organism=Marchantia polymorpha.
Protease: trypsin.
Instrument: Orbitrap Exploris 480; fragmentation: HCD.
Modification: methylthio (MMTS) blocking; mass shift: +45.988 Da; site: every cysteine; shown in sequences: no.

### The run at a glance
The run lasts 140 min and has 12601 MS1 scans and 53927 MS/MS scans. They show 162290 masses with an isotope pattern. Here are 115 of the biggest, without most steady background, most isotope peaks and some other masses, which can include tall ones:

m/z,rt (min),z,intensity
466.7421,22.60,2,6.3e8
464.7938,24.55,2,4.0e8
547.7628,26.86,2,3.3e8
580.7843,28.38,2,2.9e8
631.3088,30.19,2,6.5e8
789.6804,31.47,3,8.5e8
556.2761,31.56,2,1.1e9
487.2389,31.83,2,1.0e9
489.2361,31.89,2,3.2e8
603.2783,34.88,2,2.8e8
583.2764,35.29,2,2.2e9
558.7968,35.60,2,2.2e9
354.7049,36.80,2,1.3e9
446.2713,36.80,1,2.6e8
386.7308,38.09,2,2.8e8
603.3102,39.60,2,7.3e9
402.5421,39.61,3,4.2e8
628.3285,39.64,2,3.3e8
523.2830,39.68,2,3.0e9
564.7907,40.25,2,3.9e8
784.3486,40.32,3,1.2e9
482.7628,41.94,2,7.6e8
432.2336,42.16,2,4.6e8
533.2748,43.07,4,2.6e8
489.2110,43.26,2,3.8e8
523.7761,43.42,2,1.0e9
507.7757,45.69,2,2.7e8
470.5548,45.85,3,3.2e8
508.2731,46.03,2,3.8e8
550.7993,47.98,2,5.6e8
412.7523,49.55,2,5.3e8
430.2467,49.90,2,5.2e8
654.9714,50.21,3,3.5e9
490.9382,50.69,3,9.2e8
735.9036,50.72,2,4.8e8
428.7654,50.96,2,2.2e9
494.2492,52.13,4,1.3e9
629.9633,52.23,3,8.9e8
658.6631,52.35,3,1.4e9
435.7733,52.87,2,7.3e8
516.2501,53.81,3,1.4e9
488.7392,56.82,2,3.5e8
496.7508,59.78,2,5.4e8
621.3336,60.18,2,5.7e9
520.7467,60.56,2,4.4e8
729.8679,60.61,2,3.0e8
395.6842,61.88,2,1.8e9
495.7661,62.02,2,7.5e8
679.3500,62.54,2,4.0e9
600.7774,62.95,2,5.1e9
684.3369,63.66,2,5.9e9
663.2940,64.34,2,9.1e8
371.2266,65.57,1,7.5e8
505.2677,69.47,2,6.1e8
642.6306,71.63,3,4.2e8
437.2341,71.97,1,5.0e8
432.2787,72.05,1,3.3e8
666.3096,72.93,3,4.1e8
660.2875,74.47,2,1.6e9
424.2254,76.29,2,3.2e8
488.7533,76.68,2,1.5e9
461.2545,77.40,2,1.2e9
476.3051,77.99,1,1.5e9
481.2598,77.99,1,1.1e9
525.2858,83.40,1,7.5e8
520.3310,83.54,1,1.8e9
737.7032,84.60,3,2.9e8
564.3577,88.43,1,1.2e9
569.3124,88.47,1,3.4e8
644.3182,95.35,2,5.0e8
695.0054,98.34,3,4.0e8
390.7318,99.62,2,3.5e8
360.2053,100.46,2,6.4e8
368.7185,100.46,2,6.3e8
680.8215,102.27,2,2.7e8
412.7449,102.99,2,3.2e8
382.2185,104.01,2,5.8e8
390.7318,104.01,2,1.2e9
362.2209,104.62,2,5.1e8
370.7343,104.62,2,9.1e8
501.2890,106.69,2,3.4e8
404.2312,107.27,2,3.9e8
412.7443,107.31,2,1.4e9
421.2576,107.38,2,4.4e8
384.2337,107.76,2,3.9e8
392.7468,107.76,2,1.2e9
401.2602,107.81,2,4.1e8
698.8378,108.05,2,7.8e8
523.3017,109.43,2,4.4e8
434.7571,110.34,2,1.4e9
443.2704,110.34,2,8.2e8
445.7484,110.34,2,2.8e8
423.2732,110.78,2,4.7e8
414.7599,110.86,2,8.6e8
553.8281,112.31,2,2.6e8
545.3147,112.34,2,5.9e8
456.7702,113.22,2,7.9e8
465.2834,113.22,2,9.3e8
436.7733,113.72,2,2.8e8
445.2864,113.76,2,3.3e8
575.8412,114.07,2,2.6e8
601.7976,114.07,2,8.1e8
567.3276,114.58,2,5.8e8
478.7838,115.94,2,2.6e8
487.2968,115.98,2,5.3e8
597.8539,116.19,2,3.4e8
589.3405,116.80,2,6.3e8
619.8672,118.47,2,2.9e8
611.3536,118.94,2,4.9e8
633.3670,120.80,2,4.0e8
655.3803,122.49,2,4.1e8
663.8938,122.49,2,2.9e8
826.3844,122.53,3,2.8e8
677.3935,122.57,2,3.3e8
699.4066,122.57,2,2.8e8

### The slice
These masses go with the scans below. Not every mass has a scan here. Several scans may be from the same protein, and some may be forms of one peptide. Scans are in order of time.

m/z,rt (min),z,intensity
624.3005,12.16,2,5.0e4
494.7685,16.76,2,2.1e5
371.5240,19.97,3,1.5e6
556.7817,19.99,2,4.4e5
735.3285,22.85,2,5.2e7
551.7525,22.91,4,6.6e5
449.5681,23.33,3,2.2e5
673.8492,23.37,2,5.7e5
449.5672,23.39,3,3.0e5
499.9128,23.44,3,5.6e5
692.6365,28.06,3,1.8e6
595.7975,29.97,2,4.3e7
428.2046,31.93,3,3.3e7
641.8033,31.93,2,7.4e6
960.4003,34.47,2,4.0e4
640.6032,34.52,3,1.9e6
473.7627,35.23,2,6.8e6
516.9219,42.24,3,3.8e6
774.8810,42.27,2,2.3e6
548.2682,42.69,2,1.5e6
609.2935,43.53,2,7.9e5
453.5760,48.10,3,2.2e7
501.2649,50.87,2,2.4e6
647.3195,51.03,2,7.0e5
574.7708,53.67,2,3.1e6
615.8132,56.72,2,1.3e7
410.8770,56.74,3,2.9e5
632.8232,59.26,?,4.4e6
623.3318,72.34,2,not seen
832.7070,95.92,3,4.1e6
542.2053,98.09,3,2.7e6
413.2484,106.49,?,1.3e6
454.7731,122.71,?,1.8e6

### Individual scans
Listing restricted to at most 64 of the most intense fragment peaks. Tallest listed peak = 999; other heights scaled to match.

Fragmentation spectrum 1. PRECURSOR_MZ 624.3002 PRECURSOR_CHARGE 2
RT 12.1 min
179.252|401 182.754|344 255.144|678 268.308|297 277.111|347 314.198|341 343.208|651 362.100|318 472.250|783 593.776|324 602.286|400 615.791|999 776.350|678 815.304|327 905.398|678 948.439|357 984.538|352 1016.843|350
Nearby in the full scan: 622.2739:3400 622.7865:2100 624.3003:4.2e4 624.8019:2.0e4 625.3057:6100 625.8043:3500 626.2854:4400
Match: RTTGTGSDEAPR (tentative, 60%)
Fragment assignments: 255.14 (y2-NH3), 343.21 (y3), 472.25 (y4), 615.79 (precursor-NH3++), 776.35 (b8), 905.40 (b9)

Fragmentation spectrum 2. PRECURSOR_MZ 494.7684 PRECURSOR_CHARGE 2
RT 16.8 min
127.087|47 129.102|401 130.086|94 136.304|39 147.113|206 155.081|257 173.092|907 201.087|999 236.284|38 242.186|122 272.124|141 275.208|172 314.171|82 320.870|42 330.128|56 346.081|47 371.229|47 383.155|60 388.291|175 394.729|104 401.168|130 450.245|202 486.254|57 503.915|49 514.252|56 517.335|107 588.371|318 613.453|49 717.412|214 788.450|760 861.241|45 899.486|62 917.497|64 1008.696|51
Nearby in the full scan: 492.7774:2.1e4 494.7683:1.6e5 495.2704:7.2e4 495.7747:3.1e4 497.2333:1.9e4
Match: AEAEAELKK (confident, 99%)
Fragment assignments: 129.10 (y1-H2O), 130.09 (y1-NH3), 147.11 (y1), 173.09 (a2), 201.09 (b2), 242.19 (internal-LK), 272.12 (b3), 275.21 (y2), 314.17 (internal-AEL), 330.13 (internal-EAE), 371.23 (internal-ELK), 383.16 (b4-H2O), 388.29 (y3), 394.73 (y7++), 401.17 (b4), 450.25 (y8-H2O++), 486.25 (precursor-NH3++), 517.34 (y4), 588.37 (y5), 717.41 (y6), 788.45 (y7), 899.49 (y8-H2O), 917.50 (y8)

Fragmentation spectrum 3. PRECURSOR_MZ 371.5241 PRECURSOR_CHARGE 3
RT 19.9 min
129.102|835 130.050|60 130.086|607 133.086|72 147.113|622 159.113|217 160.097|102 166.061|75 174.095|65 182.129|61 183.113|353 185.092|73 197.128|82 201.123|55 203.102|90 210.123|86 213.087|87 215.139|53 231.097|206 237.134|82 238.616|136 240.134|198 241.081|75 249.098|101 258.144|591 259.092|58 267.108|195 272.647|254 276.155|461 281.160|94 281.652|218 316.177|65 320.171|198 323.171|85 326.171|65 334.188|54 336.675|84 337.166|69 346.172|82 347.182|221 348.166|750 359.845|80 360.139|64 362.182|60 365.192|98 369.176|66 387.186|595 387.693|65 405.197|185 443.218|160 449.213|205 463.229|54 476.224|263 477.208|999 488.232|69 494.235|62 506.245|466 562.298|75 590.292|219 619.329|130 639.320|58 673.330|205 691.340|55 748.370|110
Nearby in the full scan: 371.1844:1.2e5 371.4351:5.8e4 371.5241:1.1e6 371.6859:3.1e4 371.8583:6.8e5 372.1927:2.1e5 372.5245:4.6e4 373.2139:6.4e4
Match: QVHELTEEK (confident, 99%)
Fragment assignments: 129.10 (y1-H2O), 130.09 (y1-NH3), 147.11 (y1), 174.10 (b3-H2O++), 197.13 (internal-LT-H2O), 203.10 (y3++), 210.12 (b2-H2O), 213.09 (internal-TE-H2O), 215.14 (internal-LT), 231.10 (internal-TE), 237.13 (internal-VH), 238.62 (b4-H2O++), 241.08 (internal-EE-H2O), 249.10 (internal-HE-H2O), 258.14 (y2-H2O), 259.09 (internal-EE), 267.11 (internal-HE), 276.16 (y2), 346.17 (b6-NH3++), 347.18 (b3-H2O), 348.17 (b3-NH3), 360.14 (internal-TEE), 365.19 (b3), 387.19 (y3-H2O), 405.20 (y3), 443.22 (y7++), 476.22 (b4-H2O), 477.21 (b4-NH3), 488.23 (y4-H2O), 494.24 (b4), 506.25 (y4), 590.29 (b5-NH3), 619.33 (y5), 691.34 (b6-NH3), 748.37 (y6)

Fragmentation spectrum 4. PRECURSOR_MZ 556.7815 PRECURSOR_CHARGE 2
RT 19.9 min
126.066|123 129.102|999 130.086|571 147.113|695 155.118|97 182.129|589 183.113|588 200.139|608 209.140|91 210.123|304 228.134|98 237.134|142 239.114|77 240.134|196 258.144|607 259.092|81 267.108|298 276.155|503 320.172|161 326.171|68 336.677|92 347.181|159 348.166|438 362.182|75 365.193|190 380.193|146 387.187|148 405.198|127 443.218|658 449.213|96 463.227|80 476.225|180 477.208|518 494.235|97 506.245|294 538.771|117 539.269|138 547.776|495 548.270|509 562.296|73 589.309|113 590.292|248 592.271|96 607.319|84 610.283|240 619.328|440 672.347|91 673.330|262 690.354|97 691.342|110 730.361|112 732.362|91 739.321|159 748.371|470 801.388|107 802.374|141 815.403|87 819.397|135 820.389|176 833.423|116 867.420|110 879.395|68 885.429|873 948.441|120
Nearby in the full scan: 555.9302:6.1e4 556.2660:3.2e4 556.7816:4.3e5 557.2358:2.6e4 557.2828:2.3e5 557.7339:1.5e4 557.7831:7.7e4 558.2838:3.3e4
Same neutral mass as scan 3, in a different charge state and at about the same time. Shared peaks include that scan's b4, y1, y2, y3, y4, y5, y6 and y7++.
Match: QVHELTEEK (confident, 99%)
Fragment assignments: 129.10 (y1-H2O), 130.09 (y1-NH3), 147.11 (y1), 200.14 (a2), 209.14 (internal-VH-CO), 210.12 (b2-H2O), 228.13 (b2), 237.13 (internal-VH), 239.11 (internal-HE-CO), 258.14 (y2-H2O), 259.09 (internal-EE), 267.11 (internal-HE), 276.16 (y2), 347.18 (b3-H2O), 348.17 (b3-NH3), 362.18 (internal-HEL-H2O), 365.19 (b3), 380.19 (internal-HEL), 387.19 (y3-H2O), 405.20 (y3), 443.22 (y7++), 476.23 (b4-H2O), 477.21 (b4-NH3), 494.24 (b4), 506.25 (y4), 547.78 (precursor-H2O++), 548.27 (precursor-NH3++), 589.31 (b5-H2O), 590.29 (b5-NH3), 607.32 (b5), 619.33 (y5), 690.35 (b6-H2O), 691.34 (b6-NH3), 730.36 (y6-H2O), 748.37 (y6), 819.40 (b7-H2O), 820.39 (b7-NH3), 867.42 (y7-H2O), 885.43 (y7), 948.44 (b8-H2O)

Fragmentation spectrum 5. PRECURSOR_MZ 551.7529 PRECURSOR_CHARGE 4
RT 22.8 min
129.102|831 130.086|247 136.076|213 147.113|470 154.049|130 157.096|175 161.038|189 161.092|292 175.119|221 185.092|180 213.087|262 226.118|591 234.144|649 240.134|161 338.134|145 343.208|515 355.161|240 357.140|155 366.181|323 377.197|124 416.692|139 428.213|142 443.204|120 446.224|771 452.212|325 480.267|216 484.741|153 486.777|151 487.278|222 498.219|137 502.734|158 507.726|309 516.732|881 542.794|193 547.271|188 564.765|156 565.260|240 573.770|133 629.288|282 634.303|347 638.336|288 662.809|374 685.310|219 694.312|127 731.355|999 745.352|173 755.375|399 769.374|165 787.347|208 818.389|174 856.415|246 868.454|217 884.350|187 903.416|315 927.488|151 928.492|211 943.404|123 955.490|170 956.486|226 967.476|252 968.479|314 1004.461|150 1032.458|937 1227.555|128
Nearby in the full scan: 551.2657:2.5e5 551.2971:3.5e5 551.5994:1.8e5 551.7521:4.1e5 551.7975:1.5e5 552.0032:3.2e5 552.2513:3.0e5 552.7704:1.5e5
Match: KRTDEDSAEPQESPSTPDSK (confident, 99%)
Fragment assignments: 129.10 (y1-H2O), 130.09 (y1-NH3), 147.11 (y1), 157.10 (internal-SP-CO), 185.09 (internal-SP), 213.09 (internal-PD), 226.12 (internal-PQ), 234.14 (y2), 355.16 (internal-EPQ), 366.18 (y7++), 416.69 (b7++), 428.21 (y4-H2O), 443.20 (b8-H2O++), 446.22 (y4), 452.21 (b8++), 498.22 (internal-PSTPD), 507.73 (b9-H2O++), 516.73 (b9++), 547.27 (y5), 565.26 (b10++), 629.29 (b11++), 634.30 (y6), 731.36 (y7), 745.35 (b6), 818.39 (y8), 903.42 (b8), 1004.46 (a9), 1032.46 (b9)
Probably mixed in: KEAPDGSPTMSAHPAR, charge 3, m/z 551.27; its peaks: 175.12 (y1), 343.21 (y3), 480.27 (y4), 638.34 (y6), 685.31 (b7), 769.37 (y7), 967.48 (y9)

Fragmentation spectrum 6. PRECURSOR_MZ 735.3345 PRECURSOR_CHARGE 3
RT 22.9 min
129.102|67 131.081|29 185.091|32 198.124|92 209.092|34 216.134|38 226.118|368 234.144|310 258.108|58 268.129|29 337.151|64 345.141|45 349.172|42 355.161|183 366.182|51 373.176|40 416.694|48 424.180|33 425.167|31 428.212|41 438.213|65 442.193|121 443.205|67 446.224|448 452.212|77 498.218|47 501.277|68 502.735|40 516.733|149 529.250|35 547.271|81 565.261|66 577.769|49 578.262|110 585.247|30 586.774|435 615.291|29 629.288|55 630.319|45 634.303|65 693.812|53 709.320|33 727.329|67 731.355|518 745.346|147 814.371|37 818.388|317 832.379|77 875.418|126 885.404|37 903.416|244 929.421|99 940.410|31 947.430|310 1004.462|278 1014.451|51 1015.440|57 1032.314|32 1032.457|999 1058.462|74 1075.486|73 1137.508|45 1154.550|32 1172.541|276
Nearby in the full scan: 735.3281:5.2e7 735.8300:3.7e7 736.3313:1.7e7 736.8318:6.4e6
The same neutral mass as scan 5, at another charge and at about the same time. Recurring here: that scan's b11++, y2, y4, y5, y6, y7, y7++ and y8.
Match: KRTDEDSAEPQESPSTPDSK (confident, 99%)
Fragment assignments: 129.10 (y1-H2O), 185.09 (internal-SP), 198.12 (internal-PQ-CO), 216.13 (y2-H2O), 226.12 (internal-PQ), 234.14 (y2), 258.11 (internal-QE), 337.15 (internal-EPQ-H2O), 345.14 (internal-QES), 349.17 (y3), 355.16 (internal-EPQ), 366.18 (y7++), 373.18 (b6++), 416.69 (b7++), 428.21 (y4-H2O), 442.19 (internal-PQES), 443.21 (b8-H2O++), 446.22 (y4), 452.21 (b8++), 498.22 (internal-PSTPD), 501.28 (b4), 516.73 (b9++), 547.27 (y5), 565.26 (b10++), 577.77 (y11-H2O++), 578.26 (y11-NH3++), 585.25 (internal-PSTPDS), 586.77 (y11++), 629.29 (b11++), 630.32 (b5), 634.30 (y6), 693.81 (b12++), 727.33 (b6-H2O), 731.36 (y7), 745.35 (b6), 814.37 (b7-H2O), 818.39 (y8), 832.38 (b7), 875.42 (a8), 885.40 (b8-H2O), 903.42 (b8), 929.42 (y9-H2O), 947.43 (y9), 1004.46 (a9), 1014.45 (b9-H2O), 1015.44 (b9-NH3), 1032.46 (b9), 1058.46 (y10-NH3), 1075.49 (y10), 1172.54 (y11)

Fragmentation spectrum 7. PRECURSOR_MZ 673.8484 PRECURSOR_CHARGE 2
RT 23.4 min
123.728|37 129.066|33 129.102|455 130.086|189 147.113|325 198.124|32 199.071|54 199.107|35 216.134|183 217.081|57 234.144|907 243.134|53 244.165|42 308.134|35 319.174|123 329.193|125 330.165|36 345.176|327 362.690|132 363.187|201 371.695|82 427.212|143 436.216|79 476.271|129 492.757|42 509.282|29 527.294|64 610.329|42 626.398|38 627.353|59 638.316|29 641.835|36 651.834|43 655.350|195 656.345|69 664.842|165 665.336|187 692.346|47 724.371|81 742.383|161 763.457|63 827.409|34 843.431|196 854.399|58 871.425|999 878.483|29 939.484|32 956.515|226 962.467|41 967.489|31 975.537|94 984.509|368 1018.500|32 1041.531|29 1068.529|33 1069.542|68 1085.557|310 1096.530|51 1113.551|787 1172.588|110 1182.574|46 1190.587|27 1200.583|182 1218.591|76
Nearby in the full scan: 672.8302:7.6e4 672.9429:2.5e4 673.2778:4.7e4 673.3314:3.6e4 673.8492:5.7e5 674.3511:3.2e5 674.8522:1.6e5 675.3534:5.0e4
Match: RATPTQSEIESK (confident, 99%)
Fragment assignments: 129.10 (y1-H2O), 130.09 (y1-NH3), 147.11 (y1), 199.07 (internal-SE-H2O), 199.11 (internal-TP), 216.13 (y2-H2O), 217.08 (internal-SE), 234.14 (y2), 243.13 (internal-EI), 319.17 (b6-H2O++), 329.19 (b3), 330.17 (internal-SEI), 345.18 (y3-H2O), 362.69 (b7-H2O++), 363.19 (y3), 371.70 (b7++), 427.21 (b8-H2O++), 436.22 (b8++), 476.27 (y4), 492.76 (b9++), 509.28 (b5-H2O), 527.29 (b5), 627.35 (a6), 655.35 (b6), 664.84 (precursor-H2O++), 665.34 (precursor-NH3++), 692.35 (y6), 724.37 (b7-H2O), 742.38 (b7), 843.43 (a8), 854.40 (b8-NH3), 871.43 (b8), 956.52 (a9), 967.49 (b9-NH3), 984.51 (b9), 1018.50 (y9), 1085.56 (a10), 1096.53 (b10-NH3), 1113.55 (b10), 1172.59 (a11), 1182.57 (b11-H2O), 1190.59 (y11), 1200.58 (b11)

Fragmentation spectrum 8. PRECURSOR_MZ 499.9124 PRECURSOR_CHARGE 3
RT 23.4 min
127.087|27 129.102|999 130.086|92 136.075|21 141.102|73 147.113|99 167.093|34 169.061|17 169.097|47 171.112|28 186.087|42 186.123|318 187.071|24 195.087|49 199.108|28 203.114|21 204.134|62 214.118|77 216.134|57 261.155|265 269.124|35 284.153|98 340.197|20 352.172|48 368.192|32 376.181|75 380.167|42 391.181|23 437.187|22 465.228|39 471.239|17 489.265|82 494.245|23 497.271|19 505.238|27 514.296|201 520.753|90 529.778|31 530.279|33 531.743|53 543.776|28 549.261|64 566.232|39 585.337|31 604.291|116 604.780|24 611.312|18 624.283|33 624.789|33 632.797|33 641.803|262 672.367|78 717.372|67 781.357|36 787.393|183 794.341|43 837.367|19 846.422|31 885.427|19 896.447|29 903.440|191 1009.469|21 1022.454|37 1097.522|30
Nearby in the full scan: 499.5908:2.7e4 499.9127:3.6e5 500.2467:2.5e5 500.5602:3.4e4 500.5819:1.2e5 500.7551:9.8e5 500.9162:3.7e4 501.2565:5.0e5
Match: SKGQGHGEIDLDGGK (confident, 99%)
Fragment assignments: 129.10 (y1-H2O), 130.09 (y1-NH3), 147.11 (y1), 186.12 (y2-H2O), 199.11 (b2-NH3), 204.13 (y2), 216.13 (b2), 261.16 (y3), 376.18 (y4), 380.17 (internal-GQGH), 391.18 (b8++), 489.27 (y5), 505.24 (b10++), 520.75 (y10++), 549.26 (y11++), 604.29 (y6), 604.78 (y12-NH3++), 632.80 (y13-H2O++), 641.80 (y13++), 717.37 (y7), 781.36 (b8), 846.42 (y8), 885.43 (y9-H2O), 903.44 (y9), 1009.47 (b10), 1097.52 (y11)
Probably mixed in: NVDSAPGNVK, charge 2, m/z 500.75; its peaks: 214.12 (b2), 514.30 (y5), 585.34 (y6), 672.37 (y7), 787.39 (y8)

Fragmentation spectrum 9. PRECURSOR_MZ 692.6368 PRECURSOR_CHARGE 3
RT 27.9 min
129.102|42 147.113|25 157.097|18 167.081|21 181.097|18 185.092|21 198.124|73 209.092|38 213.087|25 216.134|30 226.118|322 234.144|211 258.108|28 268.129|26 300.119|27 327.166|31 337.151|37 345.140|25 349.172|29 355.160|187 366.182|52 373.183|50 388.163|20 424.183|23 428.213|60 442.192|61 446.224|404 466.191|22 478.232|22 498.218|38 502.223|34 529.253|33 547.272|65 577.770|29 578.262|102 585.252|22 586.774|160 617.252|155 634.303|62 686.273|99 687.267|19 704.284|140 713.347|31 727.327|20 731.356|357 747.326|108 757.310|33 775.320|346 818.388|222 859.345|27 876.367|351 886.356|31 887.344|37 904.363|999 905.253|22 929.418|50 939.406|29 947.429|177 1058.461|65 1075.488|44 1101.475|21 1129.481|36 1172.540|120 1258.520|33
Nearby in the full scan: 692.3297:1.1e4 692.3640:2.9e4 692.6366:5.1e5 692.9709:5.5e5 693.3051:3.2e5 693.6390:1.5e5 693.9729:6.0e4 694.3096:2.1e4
Against scan 6, this peptide measures about 128.09 Da lighter. Recurring here: scan 6's y6, y7, y7++, y8, y9, y10, y11 and y11++. Shifted by that mass: that scan's b4 to 373.18 (b3 here), b5 to 502.22 (b4 here), b6 to 617.25 (b5 here), b7 to 704.28 (b6 here), b8 to 775.32 (b7 here).
Match: RTDEDSAEPQESPSTPDSK (confident, 99%)
Fragment assignments: 129.10 (y1-H2O), 147.11 (y1), 157.10 (internal-SP-CO), 167.08 (internal-SP-H2O), 185.09 (internal-SP), 198.12 (internal-PQ-CO), 213.09 (internal-PD), 216.13 (y2-H2O), 226.12 (internal-PQ), 234.14 (y2), 258.11 (internal-QE), 300.12 (internal-PDS), 337.15 (internal-EPQ-H2O), 345.14 (internal-QES), 349.17 (y3), 355.16 (internal-EPQ), 366.18 (y7++), 373.18 (b3), 388.16 (b7++), 428.21 (y4-H2O), 442.19 (internal-PQES), 446.22 (y4), 498.22 (internal-PSTPD), 502.22 (b4), 547.27 (y5), 577.77 (y11-H2O++), 578.26 (y11-NH3++), 585.25 (internal-PSTPDS), 586.77 (y11++), 617.25 (b5), 634.30 (y6), 686.27 (b6-H2O), 704.28 (b6), 713.35 (y7-H2O), 731.36 (y7), 747.33 (a7), 757.31 (b7-H2O), 775.32 (b7), 818.39 (y8), 876.37 (a8), 886.36 (b8-H2O), 887.34 (b8-NH3), 904.36 (b8), 929.42 (y9-H2O), 947.43 (y9), 1058.46 (y10-NH3), 1075.49 (y10), 1101.48 (a10), 1129.48 (b10), 1172.54 (y11), 1258.52 (b11)

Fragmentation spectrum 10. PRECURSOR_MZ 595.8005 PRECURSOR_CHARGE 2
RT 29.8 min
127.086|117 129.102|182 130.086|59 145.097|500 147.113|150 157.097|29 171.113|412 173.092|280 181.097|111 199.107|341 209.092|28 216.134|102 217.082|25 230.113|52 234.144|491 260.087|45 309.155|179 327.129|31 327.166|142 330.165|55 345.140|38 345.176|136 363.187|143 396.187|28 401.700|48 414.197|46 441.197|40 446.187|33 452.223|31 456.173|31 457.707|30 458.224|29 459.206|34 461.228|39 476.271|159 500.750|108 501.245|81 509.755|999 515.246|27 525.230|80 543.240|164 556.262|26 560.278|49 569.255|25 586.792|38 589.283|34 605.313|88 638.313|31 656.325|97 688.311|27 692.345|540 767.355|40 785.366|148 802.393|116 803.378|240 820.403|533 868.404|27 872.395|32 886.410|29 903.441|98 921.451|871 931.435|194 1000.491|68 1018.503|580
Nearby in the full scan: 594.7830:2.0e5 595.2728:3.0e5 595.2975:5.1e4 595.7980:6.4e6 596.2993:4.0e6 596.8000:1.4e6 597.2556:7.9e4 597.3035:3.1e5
Compared with scan 7, this peptide measures about 156.10 Da lighter. The peaks in common include that scan's y1, y2, y3, y4, y6 and y9. Moved by the same mass: that scan's b3 to 173.09 (b2 here).
Match: ATPTQSEIESK (fairly confident, 90%)
Fragment assignments: 129.10 (y1-H2O), 130.09 (y1-NH3), 145.10 (a2), 147.11 (y1), 171.11 (internal-TP-CO), 173.09 (b2), 181.10 (internal-TP-H2O), 199.11 (internal-TP), 216.13 (y2-H2O), 217.08 (internal-SE), 230.11 (internal-TQ), 234.14 (y2), 309.16 (internal-PTQ-H2O), 327.13 (internal-QSE-H2O), 327.17 (internal-PTQ), 330.17 (internal-SEI), 345.14 (internal-QSE), 345.18 (y3-H2O), 363.19 (y3), 401.70 (y7-H2O++), 414.20 (internal-PTQS), 446.19 (internal-TQSE), 452.22 (y8-H2O++), 458.22 (internal-QSEI), 459.21 (internal-SEIE), 461.23 (y8++), 476.27 (y4), 500.75 (y9-H2O++), 501.25 (y9-NH3++), 509.76 (y9++), 543.24 (internal-PTQSE), 560.28 (y10++), 569.26 (b6-NH3), 586.79 (precursor-H2O++), 605.31 (y5), 656.33 (internal-PTQSEI), 692.35 (y6), 802.39 (y7-H2O), 803.38 (y7-NH3), 820.40 (y7), 903.44 (y8-H2O), 921.45 (y8), 1000.49 (y9-H2O), 1018.50 (y9)

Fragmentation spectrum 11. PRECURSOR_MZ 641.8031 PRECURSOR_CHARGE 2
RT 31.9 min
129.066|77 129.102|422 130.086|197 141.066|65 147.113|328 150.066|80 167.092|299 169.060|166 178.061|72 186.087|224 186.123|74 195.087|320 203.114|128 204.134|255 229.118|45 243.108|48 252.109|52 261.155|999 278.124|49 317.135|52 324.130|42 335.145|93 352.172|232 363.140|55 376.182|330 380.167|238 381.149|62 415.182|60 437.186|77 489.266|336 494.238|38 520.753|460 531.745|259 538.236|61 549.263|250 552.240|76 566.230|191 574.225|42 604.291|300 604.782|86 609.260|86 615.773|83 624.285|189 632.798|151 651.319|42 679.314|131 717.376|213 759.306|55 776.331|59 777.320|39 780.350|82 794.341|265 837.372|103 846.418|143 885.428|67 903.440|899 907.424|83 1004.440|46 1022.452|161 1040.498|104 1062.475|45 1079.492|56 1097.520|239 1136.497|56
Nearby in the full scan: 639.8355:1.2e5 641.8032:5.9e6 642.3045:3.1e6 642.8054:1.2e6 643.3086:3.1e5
Relative to scan 8, this peptide measures about 215.12 Da lighter. Recurring here: that scan's y5, y6, y7, y8, y9, y10++, y11 and y11++. Moved by the same mass: that scan's b8 to 566.23 (b6 here), b10 to 794.34 (b8 here).
Match: GQGHGEIDLDGGK (confident, 99%)
Fragment assignments: 129.10 (y1-H2O), 130.09 (y1-NH3), 147.11 (y1), 167.09 (internal-GH-CO), 169.06 (b2-NH3), 186.09 (b2), 186.12 (y2-H2O), 195.09 (internal-GH), 204.13 (y2), 229.12 (internal-ID), 243.11 (b3), 252.11 (internal-GHG), 261.16 (y3), 324.13 (internal-HGE), 352.17 (a4), 363.14 (b4-NH3), 376.18 (y4), 380.17 (b4), 381.15 (internal-GHGE), 415.18 (internal-GEID), 437.19 (b5), 489.27 (y5), 520.75 (y10++), 538.24 (a6), 549.26 (y11++), 566.23 (b6), 604.29 (y6), 604.78 (y12-NH3++), 632.80 (precursor-H2O++), 651.32 (a7), 679.31 (b7), 717.38 (y7), 776.33 (b8-H2O), 777.32 (b8-NH3), 794.34 (b8), 846.42 (y8), 885.43 (y9-H2O), 903.44 (y9), 907.42 (b9), 1004.44 (b10-H2O), 1022.45 (b10), 1040.50 (y10), 1097.52 (y11), 1136.50 (b12)

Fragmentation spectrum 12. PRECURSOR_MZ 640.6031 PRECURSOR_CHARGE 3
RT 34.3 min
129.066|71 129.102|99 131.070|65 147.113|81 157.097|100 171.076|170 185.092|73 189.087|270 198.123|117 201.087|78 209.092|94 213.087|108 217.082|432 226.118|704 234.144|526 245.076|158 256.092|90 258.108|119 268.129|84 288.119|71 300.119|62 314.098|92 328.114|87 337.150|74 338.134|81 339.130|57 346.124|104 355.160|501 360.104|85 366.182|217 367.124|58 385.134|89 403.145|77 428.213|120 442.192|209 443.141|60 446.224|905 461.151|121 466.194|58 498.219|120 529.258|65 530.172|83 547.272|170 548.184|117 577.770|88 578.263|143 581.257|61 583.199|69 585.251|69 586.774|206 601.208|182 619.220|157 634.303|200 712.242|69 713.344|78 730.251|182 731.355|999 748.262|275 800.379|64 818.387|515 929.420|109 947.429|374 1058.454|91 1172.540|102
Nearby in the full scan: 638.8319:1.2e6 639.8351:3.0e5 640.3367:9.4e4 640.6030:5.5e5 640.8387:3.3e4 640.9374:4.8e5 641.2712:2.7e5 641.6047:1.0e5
Against scan 9, the neutral mass is about 156.10 Da lighter. Shared peaks include scan 9's y5, y6, y7, y7++, y8, y9, y11 and y11++. Shifted by that mass: that scan's b3 to 217.08 (b2 here), b4 to 346.12 (b3 here), b5 to 461.15 (b4 here), b6 to 548.18 (b5 here), b7 to 619.22 (b6 here).
Match: TDEDSAEPQESPSTPDSK (confident, 99%)
Fragment assignments: 129.10 (y1-H2O), 147.11 (y1), 157.10 (internal-SP-CO), 185.09 (internal-SP), 189.09 (a2), 198.12 (internal-PQ-CO), 201.09 (internal-AE), 213.09 (internal-PD), 217.08 (b2), 226.12 (internal-PQ), 234.14 (y2), 245.08 (internal-DE), 258.11 (internal-QE), 288.12 (internal-SAE), 300.12 (internal-PDS), 328.11 (b3-H2O), 337.15 (internal-EPQ-H2O), 346.12 (b3), 355.16 (internal-EPQ), 360.10 (internal-DED), 366.18 (y7++), 403.15 (internal-EDSA), 428.21 (y4-H2O), 442.19 (internal-PQES), 443.14 (b4-H2O), 446.22 (y4), 461.15 (b4), 498.22 (internal-PSTPD), 529.26 (y5-H2O), 530.17 (b5-H2O), 547.27 (y5), 548.18 (b5), 577.77 (y11-H2O++), 578.26 (y11-NH3++), 585.25 (internal-PSTPDS), 586.77 (y11++), 601.21 (b6-H2O), 619.22 (b6), 634.30 (y6), 713.34 (y7-H2O), 730.25 (b7-H2O), 731.36 (y7), 748.26 (b7), 800.38 (y8-H2O), 818.39 (y8), 929.42 (y9-H2O), 947.43 (y9), 1058.45 (y10-NH3), 1172.54 (y11)

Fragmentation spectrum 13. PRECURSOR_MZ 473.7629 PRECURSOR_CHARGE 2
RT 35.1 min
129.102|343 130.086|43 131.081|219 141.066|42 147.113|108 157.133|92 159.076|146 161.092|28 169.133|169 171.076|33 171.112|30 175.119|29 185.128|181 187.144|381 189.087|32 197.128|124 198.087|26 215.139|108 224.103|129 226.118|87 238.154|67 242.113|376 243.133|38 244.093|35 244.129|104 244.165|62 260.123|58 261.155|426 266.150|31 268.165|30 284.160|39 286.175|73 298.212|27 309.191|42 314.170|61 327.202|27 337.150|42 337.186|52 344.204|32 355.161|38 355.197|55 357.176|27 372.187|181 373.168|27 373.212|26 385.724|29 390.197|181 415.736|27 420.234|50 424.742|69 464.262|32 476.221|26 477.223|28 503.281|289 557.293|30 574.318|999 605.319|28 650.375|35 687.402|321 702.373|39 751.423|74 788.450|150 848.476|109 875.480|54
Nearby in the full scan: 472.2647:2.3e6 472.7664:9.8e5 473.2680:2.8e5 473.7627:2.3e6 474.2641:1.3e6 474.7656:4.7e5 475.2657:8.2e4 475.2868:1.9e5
Match: ASTIALENK (confident, 99%)
Fragment assignments: 129.10 (y1-H2O), 130.09 (y1-NH3), 131.08 (a2), 141.07 (b2-H2O), 147.11 (y1), 157.13 (internal-IA-CO), 159.08 (b2), 161.09 (internal-ST-CO), 171.08 (internal-ST-H2O), 185.13 (internal-IA), 187.14 (internal-TI-CO), 189.09 (internal-ST), 197.13 (internal-TI-H2O), 215.14 (internal-TI), 242.11 (b3-H2O), 243.13 (internal-LE), 244.09 (internal-EN), 244.13 (y2-NH3), 260.12 (b3), 261.16 (y2), 268.17 (internal-TIA-H2O), 286.18 (internal-TIA), 298.21 (internal-IAL), 314.17 (internal-ALE), 344.20 (y6++), 355.20 (b4-H2O), 357.18 (internal-LEN), 372.19 (y3-H2O), 373.17 (y3-NH3), 385.72 (y7-H2O++), 390.20 (y3), 503.28 (y4), 557.29 (y5-NH3), 574.32 (y5), 687.40 (y6), 788.45 (y7), 875.48 (y8)

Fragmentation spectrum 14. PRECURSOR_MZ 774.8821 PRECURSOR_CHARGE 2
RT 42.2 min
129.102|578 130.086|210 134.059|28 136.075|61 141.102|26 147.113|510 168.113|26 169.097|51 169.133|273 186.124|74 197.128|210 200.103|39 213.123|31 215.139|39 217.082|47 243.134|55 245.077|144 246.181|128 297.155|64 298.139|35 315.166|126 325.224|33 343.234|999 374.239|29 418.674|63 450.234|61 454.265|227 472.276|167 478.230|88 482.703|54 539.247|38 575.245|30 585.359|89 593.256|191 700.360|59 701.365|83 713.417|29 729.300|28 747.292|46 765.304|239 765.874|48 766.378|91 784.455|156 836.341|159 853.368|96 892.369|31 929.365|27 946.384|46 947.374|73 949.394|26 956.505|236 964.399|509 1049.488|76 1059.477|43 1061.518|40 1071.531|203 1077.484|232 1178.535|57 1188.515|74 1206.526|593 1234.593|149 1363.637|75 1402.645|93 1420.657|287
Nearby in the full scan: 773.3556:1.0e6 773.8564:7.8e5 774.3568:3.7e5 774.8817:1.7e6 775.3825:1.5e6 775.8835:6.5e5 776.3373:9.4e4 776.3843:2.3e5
Match: KGEYDGDAQIEPVK (confident, 99%)
Fragment assignments: 129.10 (y1-H2O), 130.09 (y1-NH3), 136.08 (Imm-Y), 147.11 (y1), 168.11 (b2-H2O), 169.10 (b2-NH3), 169.13 (internal-PV-CO), 186.12 (b2), 197.13 (internal-PV), 200.10 (internal-AQ), 215.14 (internal-IE-CO), 243.13 (internal-IE), 246.18 (y2), 297.16 (b3-H2O), 298.14 (b3-NH3), 315.17 (b3), 325.22 (y3-H2O), 343.23 (y3), 418.67 (b8++), 450.23 (a4), 454.27 (y4-H2O), 472.28 (y4), 478.23 (b4), 482.70 (b9++), 539.25 (b10++), 575.25 (b5-H2O), 585.36 (y5), 593.26 (b5), 713.42 (y6), 747.29 (b7-H2O), 765.30 (b7), 765.87 (precursor-H2O++), 784.46 (y7), 836.34 (b8), 946.38 (b9-H2O), 947.37 (b9-NH3), 956.51 (y9), 964.40 (b9), 1049.49 (a10), 1059.48 (b10-H2O), 1071.53 (y10), 1077.48 (b10), 1178.54 (a11), 1188.52 (b11-H2O), 1206.53 (b11), 1234.59 (y11), 1363.64 (y12), 1402.65 (b13), 1420.66 (y13)

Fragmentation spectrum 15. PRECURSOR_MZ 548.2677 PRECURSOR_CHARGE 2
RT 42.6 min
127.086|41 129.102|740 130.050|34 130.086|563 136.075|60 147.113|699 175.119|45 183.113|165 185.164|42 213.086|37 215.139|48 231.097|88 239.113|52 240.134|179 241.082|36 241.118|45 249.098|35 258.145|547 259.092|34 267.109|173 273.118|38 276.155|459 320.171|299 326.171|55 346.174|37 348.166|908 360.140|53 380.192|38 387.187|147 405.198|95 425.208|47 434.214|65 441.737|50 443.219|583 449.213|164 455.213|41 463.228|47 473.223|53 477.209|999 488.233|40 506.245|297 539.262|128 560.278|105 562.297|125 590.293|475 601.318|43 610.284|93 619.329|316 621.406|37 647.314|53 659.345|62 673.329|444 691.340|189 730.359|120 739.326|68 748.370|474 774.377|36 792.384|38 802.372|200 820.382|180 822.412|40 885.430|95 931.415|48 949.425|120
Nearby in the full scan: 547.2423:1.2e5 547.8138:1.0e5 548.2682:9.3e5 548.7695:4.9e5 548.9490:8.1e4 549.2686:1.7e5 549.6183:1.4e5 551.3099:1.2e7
Against scan 4, the neutral mass is about 17.03 Da lighter. Recurring here: that scan's y1, y2, y3, y4, y5, y6, y7 and y7++. Moved by the same mass: scan 4's b3 to 348.17, b4 to 477.21, b5 to 590.29.
Match: [Gln->pyro-Glu]-QVHELTEEK (confident, 99%)
Fragment assignments: 129.10 (y1-H2O), 130.09 (y1-NH3), 147.11 (y1), 183.11 (a2), 213.09 (internal-TE-H2O), 215.14 (internal-LT), 231.10 (internal-TE), 239.11 (internal-HE-CO), 241.08 (internal-EE-H2O), 249.10 (internal-HE-H2O), 258.15 (y2-H2O), 259.09 (internal-EE), 267.11 (internal-HE), 276.16 (y2), 320.17 (a3), 346.17 (b6++), 348.17 (b3), 360.14 (internal-TEE), 380.19 (internal-HEL), 387.19 (y3-H2O), 405.20 (y3), 434.21 (y7-H2O++), 443.22 (y7++), 449.21 (a4), 473.22 (internal-ELTE), 477.21 (b4), 488.23 (y4-H2O), 506.25 (y4), 539.26 (precursor-H2O++), 562.30 (a5), 590.29 (b5), 601.32 (y5-H2O), 619.33 (y5), 673.33 (b6-H2O), 691.34 (b6), 730.36 (y6-H2O), 748.37 (y6), 792.38 (a7), 802.37 (b7-H2O), 820.38 (b7), 885.43 (y7), 931.42 (b8-H2O), 949.43 (b8)

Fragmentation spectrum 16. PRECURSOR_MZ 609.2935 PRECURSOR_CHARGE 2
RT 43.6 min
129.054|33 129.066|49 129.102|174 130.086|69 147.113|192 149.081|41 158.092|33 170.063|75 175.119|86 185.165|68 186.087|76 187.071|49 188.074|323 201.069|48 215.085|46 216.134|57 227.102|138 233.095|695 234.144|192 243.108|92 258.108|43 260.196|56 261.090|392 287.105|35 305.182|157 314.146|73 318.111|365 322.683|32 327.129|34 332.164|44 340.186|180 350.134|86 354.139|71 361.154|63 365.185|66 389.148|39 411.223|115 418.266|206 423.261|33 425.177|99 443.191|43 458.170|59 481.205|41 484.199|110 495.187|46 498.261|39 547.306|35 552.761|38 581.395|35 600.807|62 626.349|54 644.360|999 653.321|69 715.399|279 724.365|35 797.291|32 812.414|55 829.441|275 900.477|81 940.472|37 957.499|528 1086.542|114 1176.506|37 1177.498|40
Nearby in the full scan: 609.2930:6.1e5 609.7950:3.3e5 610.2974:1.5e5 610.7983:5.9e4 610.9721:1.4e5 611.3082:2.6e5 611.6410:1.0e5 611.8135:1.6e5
Match: MEGANAPELASK (confident, 99%)
Fragment assignments: 129.07 (internal-GA), 129.10 (y1-H2O), 130.09 (y1-NH3), 147.11 (y1), 158.09 (internal-AN-CO), 186.09 (internal-AN), 187.07 (internal-EG), 216.13 (y2-H2O), 227.10 (internal-PE), 233.10 (a2), 234.14 (y2), 243.11 (internal-GAN), 258.11 (internal-EGA), 261.09 (b2), 305.18 (y3), 314.15 (internal-GANA), 318.11 (b3), 322.68 (y6++), 340.19 (internal-PEL), 361.15 (a4), 389.15 (b4), 411.22 (internal-APEL), 418.27 (y4), 547.31 (y5), 626.35 (y6-H2O), 644.36 (y6), 715.40 (y7), 812.41 (y8-NH3), 829.44 (y8), 900.48 (y9), 940.47 (y10-NH3), 957.50 (y10), 1086.54 (y11)

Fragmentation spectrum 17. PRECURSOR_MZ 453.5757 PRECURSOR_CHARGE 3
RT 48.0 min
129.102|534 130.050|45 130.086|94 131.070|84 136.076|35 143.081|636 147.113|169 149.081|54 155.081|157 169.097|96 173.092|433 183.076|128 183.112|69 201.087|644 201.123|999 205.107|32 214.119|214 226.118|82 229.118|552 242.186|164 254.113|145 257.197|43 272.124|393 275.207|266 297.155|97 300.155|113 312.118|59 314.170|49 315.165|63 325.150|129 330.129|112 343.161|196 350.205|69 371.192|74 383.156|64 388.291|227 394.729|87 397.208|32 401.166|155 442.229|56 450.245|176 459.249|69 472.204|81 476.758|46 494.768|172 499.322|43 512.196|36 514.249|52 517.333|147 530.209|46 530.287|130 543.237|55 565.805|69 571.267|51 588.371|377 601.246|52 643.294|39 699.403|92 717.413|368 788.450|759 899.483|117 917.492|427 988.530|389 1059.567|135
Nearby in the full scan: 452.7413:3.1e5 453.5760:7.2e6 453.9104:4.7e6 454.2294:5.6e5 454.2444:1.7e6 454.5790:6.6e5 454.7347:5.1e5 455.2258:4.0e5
Relative to scan 2, the neutral mass is about 370.18 Da heavier. Shared peaks include scan 2's y2, y3, y4, y5, y6, y7, y7++ and y8. Moved by the same mass: that scan's b2 to 571.27 (b6 here).
Match: VEAAAEAEAELKK (confident, 99%)
Fragment assignments: 129.10 (y1-H2O), 130.09 (y1-NH3), 143.08 (internal-AA), 147.11 (y1), 173.09 (internal-EA-CO), 183.08 (internal-EA-H2O), 201.09 (internal-EA), 201.12 (a2), 214.12 (internal-AAA), 229.12 (b2), 242.19 (internal-LK), 254.11 (internal-EAA-H2O), 257.20 (y2-H2O), 272.12 (internal-EAA), 275.21 (y2), 300.16 (b3), 312.12 (internal-EAE-H2O), 314.17 (internal-AEL), 330.13 (internal-EAE), 343.16 (internal-EAAA), 350.21 (y6-H2O++), 371.19 (b4), 388.29 (y3), 394.73 (y7++), 401.17 (internal-AEAE), 442.23 (b5), 450.25 (y8-H2O++), 459.25 (y8++), 494.77 (y9++), 499.32 (y4-H2O), 517.33 (y4), 530.29 (y10++), 565.81 (y11++), 571.27 (b6), 588.37 (y5), 699.40 (y6-H2O), 717.41 (y6), 788.45 (y7), 899.48 (y8-H2O), 917.49 (y8), 988.53 (y9), 1059.57 (y10)

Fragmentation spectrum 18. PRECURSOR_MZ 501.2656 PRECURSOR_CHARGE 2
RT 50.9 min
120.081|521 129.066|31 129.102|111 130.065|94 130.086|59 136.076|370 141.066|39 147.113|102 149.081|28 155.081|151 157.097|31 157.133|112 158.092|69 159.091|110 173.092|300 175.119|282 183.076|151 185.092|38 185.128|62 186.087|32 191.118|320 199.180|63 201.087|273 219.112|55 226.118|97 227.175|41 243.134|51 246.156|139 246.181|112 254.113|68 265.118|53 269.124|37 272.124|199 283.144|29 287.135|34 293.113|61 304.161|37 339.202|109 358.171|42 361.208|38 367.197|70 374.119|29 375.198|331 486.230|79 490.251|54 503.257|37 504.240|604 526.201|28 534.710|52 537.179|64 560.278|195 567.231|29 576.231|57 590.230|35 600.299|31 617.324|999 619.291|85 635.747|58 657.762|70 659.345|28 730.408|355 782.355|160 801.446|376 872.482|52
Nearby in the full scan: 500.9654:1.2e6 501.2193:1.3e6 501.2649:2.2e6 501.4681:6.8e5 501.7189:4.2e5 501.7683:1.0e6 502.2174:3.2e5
Match: EAALLEAER (confident, 99%)
Fragment assignments: 157.13 (internal-AL-CO), 158.09 (y1-NH3), 173.09 (a2), 175.12 (y1), 183.08 (b2-H2O), 185.13 (internal-AL), 199.18 (internal-LL-CO), 201.09 (b2), 227.18 (internal-LL), 243.13 (internal-LE), 254.11 (b3-H2O), 272.12 (b3), 287.14 (y2-NH3), 304.16 (y2), 358.17 (y3-NH3), 367.20 (b4-H2O), 375.20 (y3), 486.23 (y4-H2O), 504.24 (y4), 600.30 (y5-NH3), 617.32 (y5), 730.41 (y6), 801.45 (y7), 872.48 (y8)

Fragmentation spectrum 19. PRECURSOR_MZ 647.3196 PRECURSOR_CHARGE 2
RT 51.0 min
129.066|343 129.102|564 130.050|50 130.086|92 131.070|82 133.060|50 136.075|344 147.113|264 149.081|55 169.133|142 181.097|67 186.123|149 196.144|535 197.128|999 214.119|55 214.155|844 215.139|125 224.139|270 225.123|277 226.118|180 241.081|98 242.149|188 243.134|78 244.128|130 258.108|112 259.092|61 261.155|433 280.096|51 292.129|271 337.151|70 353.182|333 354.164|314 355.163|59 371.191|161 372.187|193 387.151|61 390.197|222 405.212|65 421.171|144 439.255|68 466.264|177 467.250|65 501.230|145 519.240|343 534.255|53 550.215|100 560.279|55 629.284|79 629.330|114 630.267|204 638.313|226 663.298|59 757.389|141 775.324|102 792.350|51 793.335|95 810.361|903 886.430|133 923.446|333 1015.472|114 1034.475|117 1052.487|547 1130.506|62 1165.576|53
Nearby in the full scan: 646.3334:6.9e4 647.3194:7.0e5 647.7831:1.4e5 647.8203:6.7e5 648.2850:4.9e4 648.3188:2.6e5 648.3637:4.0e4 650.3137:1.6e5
Match: QIEIYQEENK (confident, 99%)
Fragment assignments: 129.10 (y1-H2O), 130.09 (y1-NH3), 136.08 (Imm-Y), 147.11 (y1), 214.16 (a2), 215.14 (internal-IE-CO), 224.14 (b2-H2O), 225.12 (b2-NH3), 241.08 (internal-EE-H2O), 242.15 (b2), 243.13 (internal-IE), 244.13 (y2-NH3), 258.11 (internal-QE), 259.09 (internal-EE), 261.16 (y2), 292.13 (internal-YQ), 353.18 (b3-H2O), 354.16 (b3-NH3), 371.19 (b3), 372.19 (y3-H2O), 387.15 (internal-QEE), 390.20 (y3), 405.21 (internal-IYQ), 421.17 (internal-YQE), 466.26 (b4-H2O), 467.25 (b4-NH3), 501.23 (y4-H2O), 519.24 (y4), 534.26 (internal-EIYQ), 550.22 (internal-YQEE), 629.28 (y5-H2O), 629.33 (b5-H2O), 630.27 (y5-NH3), 638.31 (precursor-H2O++), 757.39 (b6-H2O), 792.35 (y6-H2O), 793.34 (y6-NH3), 810.36 (y6), 886.43 (b7-H2O), 923.45 (y7), 1015.47 (b8-H2O), 1034.48 (y8-H2O), 1052.49 (y8), 1130.51 (b9-NH3), 1165.58 (y9)

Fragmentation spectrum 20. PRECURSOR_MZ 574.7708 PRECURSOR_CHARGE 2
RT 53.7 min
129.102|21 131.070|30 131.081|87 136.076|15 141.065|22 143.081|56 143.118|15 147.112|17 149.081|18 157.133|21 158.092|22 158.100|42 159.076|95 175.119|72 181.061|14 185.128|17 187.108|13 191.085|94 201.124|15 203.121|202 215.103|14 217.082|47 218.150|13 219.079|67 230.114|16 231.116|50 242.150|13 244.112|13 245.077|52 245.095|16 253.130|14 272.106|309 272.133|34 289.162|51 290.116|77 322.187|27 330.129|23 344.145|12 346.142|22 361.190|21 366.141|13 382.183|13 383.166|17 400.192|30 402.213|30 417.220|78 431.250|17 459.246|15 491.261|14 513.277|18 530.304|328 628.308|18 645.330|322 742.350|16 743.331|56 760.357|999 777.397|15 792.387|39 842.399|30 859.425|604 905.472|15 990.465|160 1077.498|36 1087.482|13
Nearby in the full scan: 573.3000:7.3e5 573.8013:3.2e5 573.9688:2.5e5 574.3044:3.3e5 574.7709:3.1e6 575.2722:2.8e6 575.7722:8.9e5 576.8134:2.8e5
Match: ASMVDDLQNR (confident, 99%)
Fragment assignments: 131.08 (a2), 141.07 (b2-H2O), 158.09 (y1-NH3), 159.08 (b2), 175.12 (y1), 187.11 (internal-VD-CO), 191.09 (internal-SM-CO), 203.12 (internal-MV-CO), 215.10 (internal-VD), 219.08 (internal-SM), 231.12 (internal-MV), 242.15 (internal-LQ), 272.11 (b3-H2O), 272.13 (y2-NH3), 289.16 (y2), 290.12 (b3), 330.13 (internal-VDD), 344.15 (internal-DDL), 346.14 (internal-MVD), 400.19 (y3-NH3), 417.22 (y3), 513.28 (y4-NH3), 530.30 (y4), 628.31 (y5-NH3), 645.33 (y5), 742.35 (y6-H2O), 743.33 (y6-NH3), 760.36 (y6), 842.40 (y7-NH3), 859.43 (y7), 990.47 (y8), 1077.50 (y9)

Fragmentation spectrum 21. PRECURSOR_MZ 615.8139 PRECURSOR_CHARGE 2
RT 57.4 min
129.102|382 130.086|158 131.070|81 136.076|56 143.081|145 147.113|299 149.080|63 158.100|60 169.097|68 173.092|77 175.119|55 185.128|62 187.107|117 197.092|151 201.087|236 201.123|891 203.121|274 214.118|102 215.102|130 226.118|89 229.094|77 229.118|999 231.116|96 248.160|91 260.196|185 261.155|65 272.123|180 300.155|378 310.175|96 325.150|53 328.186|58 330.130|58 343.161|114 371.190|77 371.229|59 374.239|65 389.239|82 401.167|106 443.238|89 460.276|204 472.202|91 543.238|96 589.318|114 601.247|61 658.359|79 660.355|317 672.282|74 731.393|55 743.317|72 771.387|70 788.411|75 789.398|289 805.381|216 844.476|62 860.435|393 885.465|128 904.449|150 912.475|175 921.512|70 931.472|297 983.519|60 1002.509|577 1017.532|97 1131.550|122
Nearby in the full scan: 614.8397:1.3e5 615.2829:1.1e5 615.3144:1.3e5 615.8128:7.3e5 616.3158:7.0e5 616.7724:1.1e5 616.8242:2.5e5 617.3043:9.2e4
Relative to scan 17, this peptide measures about 128.09 Da lighter. Recurring here: that scan's b2, b3, b4 and y1. Moved by the same mass: that scan's y3 to 260.20 (y2 here), y4 to 389.24 (y3 here), y5 to 460.28 (y4 here), y6 to 589.32 (y5 here), y7 to 660.36 (y6 here).
Match: VEAAAEAEAELK (confident, 99%)
Fragment assignments: 129.10 (y1-H2O), 130.09 (y1-NH3), 143.08 (internal-AA), 147.11 (y1), 173.09 (internal-EA-CO), 201.09 (internal-EA), 201.12 (a2), 214.12 (internal-AAA), 229.12 (b2), 260.20 (y2), 272.12 (internal-EAA), 300.16 (b3), 330.13 (internal-EAE), 343.16 (internal-EAAA), 371.19 (b4), 371.23 (y3-H2O), 389.24 (y3), 401.17 (internal-AEAE), 460.28 (y4), 589.32 (y5), 660.36 (y6), 771.39 (y7-H2O), 789.40 (y7), 860.44 (y8), 931.47 (y9), 1002.51 (y10), 1131.55 (y11)

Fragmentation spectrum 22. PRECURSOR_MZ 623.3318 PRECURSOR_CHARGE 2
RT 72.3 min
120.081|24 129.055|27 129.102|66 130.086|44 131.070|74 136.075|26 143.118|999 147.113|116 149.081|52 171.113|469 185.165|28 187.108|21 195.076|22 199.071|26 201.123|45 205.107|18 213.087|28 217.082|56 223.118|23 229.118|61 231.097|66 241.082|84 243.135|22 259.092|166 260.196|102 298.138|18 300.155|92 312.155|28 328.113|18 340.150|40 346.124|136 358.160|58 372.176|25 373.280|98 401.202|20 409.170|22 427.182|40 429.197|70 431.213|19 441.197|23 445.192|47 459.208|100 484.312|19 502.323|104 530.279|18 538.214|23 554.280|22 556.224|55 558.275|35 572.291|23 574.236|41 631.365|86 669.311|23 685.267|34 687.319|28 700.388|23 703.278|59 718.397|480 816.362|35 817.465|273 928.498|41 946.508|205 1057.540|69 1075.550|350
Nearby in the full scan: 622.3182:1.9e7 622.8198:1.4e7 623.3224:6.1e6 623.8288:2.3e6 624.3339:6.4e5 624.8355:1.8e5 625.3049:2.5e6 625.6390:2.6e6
Match: AVEEVSEELLK (confident, 99%)
Fragment assignments: 129.10 (y1-H2O), 130.09 (y1-NH3), 143.12 (a2), 147.11 (y1), 171.11 (b2), 187.11 (internal-VS), 199.07 (internal-SE-H2O), 201.12 (internal-VE-CO), 217.08 (internal-SE), 229.12 (internal-VE), 231.10 (internal-EE-CO), 241.08 (internal-EE-H2O), 243.14 (internal-EL), 259.09 (internal-EE), 260.20 (y2), 300.16 (b3), 328.11 (internal-SEE-H2O), 340.15 (internal-VEE-H2O), 346.12 (internal-SEE), 358.16 (internal-VEE), 372.18 (internal-EEL), 373.28 (y3), 401.20 (a4), 429.20 (b4), 445.19 (internal-EEVS), 459.21 (internal-SEEL), 484.31 (y4-H2O), 502.32 (y4), 631.37 (y5), 700.39 (y6-H2O), 718.40 (y6), 817.47 (y7), 928.50 (y8-H2O), 946.51 (y8), 1057.54 (y9-H2O), 1075.55 (y9)

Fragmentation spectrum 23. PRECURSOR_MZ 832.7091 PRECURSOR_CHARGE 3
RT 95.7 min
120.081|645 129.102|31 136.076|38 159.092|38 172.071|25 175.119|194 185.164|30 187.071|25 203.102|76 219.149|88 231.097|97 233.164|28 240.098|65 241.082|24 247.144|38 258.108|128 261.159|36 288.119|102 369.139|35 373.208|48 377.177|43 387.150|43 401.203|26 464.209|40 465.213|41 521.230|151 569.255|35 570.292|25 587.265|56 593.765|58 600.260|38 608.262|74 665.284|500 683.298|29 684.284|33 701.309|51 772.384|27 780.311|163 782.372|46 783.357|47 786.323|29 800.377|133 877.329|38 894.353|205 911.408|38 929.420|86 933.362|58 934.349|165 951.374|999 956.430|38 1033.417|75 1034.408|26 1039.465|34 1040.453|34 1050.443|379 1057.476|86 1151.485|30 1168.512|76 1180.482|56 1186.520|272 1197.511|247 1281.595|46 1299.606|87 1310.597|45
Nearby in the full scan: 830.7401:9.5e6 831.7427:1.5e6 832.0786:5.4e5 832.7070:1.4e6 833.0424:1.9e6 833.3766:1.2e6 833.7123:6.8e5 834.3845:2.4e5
Match: TEGLGENVEQELFVGNDGSGSSDR (confident, 99%)
Fragment assignments: 120.08 (Imm-F), 172.07 (internal-GN), 175.12 (y1), 187.07 (internal-EG), 203.10 (a2), 219.15 (internal-FV-CO), 231.10 (b2), 233.16 (internal-LF-CO), 240.10 (internal-EQ-H2O), 247.14 (internal-FV), 258.11 (internal-EQ), 261.16 (internal-LF), 288.12 (b3), 369.14 (internal-EQE-H2O), 373.21 (a4), 377.18 (y3), 387.15 (internal-EQE), 401.20 (b4), 464.21 (y4), 521.23 (y5), 569.26 (b6-H2O), 587.27 (b6), 608.26 (y6), 665.28 (y7), 683.30 (b7-H2O), 684.28 (b7-NH3), 701.31 (b7), 772.38 (a8), 780.31 (y8), 782.37 (b8-H2O), 783.36 (b8-NH3), 800.38 (b8), 877.33 (y9-NH3), 894.35 (y9), 911.41 (b9-H2O), 929.42 (b9), 933.36 (y10-H2O), 934.35 (y10-NH3), 951.37 (y10), 1033.42 (y11-NH3), 1039.47 (b10-H2O), 1040.45 (b10-NH3), 1050.44 (y11), 1057.48 (b10), 1168.51 (b11-H2O), 1180.48 (y12-NH3), 1186.52 (b11), 1197.51 (y12), 1281.60 (b12-H2O), 1299.61 (b12), 1310.60 (y13)

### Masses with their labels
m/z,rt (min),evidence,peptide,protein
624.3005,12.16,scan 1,RTTGTGSDEAPR (uncertain),"Uncharacterized protein (A0AAF6BB83), if the peptide is right"
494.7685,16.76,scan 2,AEAEAELKK,RRM domain-containing protein (A0A176VK52)
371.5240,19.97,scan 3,QVHELTEEK,Uncharacterized protein (A0AAF6BB83)
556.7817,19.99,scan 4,QVHELTEEK,Uncharacterized protein (A0AAF6BB83)
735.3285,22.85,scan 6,KRTDEDSAEPQESPSTPDSK,RRM domain-containing protein (A0A176VK52)
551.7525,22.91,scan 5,KRTDEDSAEPQESPSTPDSK,RRM domain-containing protein (A0A176VK52)
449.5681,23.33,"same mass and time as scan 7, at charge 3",RATPTQSEIESK,RRM domain-containing protein (A0A176VK52)
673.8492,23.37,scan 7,RATPTQSEIESK,RRM domain-containing protein (A0A176VK52)
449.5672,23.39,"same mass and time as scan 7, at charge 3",RATPTQSEIESK,RRM domain-containing protein (A0A176VK52)
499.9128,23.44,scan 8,SKGQGHGEIDLDGGK,RRM domain-containing protein (A0A176VK52)
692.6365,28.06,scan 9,RTDEDSAEPQESPSTPDSK,RRM domain-containing protein (A0A176VK52)
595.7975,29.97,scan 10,ATPTQSEIESK,RRM domain-containing protein (A0A176VK52)
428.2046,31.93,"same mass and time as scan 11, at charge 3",GQGHGEIDLDGGK,RRM domain-containing protein (A0A176VK52)
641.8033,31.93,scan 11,GQGHGEIDLDGGK,RRM domain-containing protein (A0A176VK52)
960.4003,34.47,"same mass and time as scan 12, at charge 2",TDEDSAEPQESPSTPDSK,RRM domain-containing protein (A0A176VK52)
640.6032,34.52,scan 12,TDEDSAEPQESPSTPDSK,RRM domain-containing protein (A0A176VK52)
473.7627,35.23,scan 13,ASTIALENK,Uncharacterized protein (A0AAF6BB83)
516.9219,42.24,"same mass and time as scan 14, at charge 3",KGEYDGDAQIEPVK,RRM domain-containing protein (A0A176VK52)
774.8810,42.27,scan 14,KGEYDGDAQIEPVK,RRM domain-containing protein (A0A176VK52)
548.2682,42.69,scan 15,[Gln->pyro-Glu]-QVHELTEEK,Uncharacterized protein (A0AAF6BB83)
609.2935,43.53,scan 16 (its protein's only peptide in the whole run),MEGANAPELASK,Thioredoxin domain-containing protein (A0A176VHX6) (rests on one peptide)
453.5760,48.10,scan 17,VEAAAEAEAELKK,RRM domain-containing protein (A0A176VK52)
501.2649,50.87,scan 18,EAALLEAER,Uncharacterized protein (A0AAF6BB83)
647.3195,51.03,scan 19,QIEIYQEENK,Uncharacterized protein (A0AAF6BB83)
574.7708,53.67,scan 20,ASMVDDLQNR,Uncharacterized protein (A0AAF6BB83)
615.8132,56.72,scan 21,VEAAAEAEAELK,RRM domain-containing protein (A0A176VK52)
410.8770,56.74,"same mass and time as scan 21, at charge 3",VEAAAEAEAELK,RRM domain-containing protein (A0A176VK52)
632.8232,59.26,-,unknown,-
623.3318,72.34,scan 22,AVEEVSEELLK,Uncharacterized protein (A0AAF6BB83)
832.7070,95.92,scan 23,TEGLGENVEQELFVGNDGSGSSDR,RRM domain-containing protein (A0A176VK52)
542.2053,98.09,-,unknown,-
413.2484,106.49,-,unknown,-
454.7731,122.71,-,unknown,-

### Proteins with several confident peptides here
- Scans 2, 5, 6, 7, 8, 9, 10, 11, 12, 14, 17, 21 and 23: 12 peptides of RRM domain-containing protein (AXG93_203s1170, A0A176VK52). These scans cover residues 44-56, 75-86, 99-113, 135-158, 196-209 and 218-237 of its 697 residues.
- Scans 3, 4, 13, 15, 18, 19, 20 and 22: 6 peptides of Uncharacterized protein (Mp_4g18350, A0AAF6BB83). These scans cover residues 110-120, 127-135, 211-219, 228-237, 244-253 and 296-304 of its 647 residues. Scan 1 may belong here too.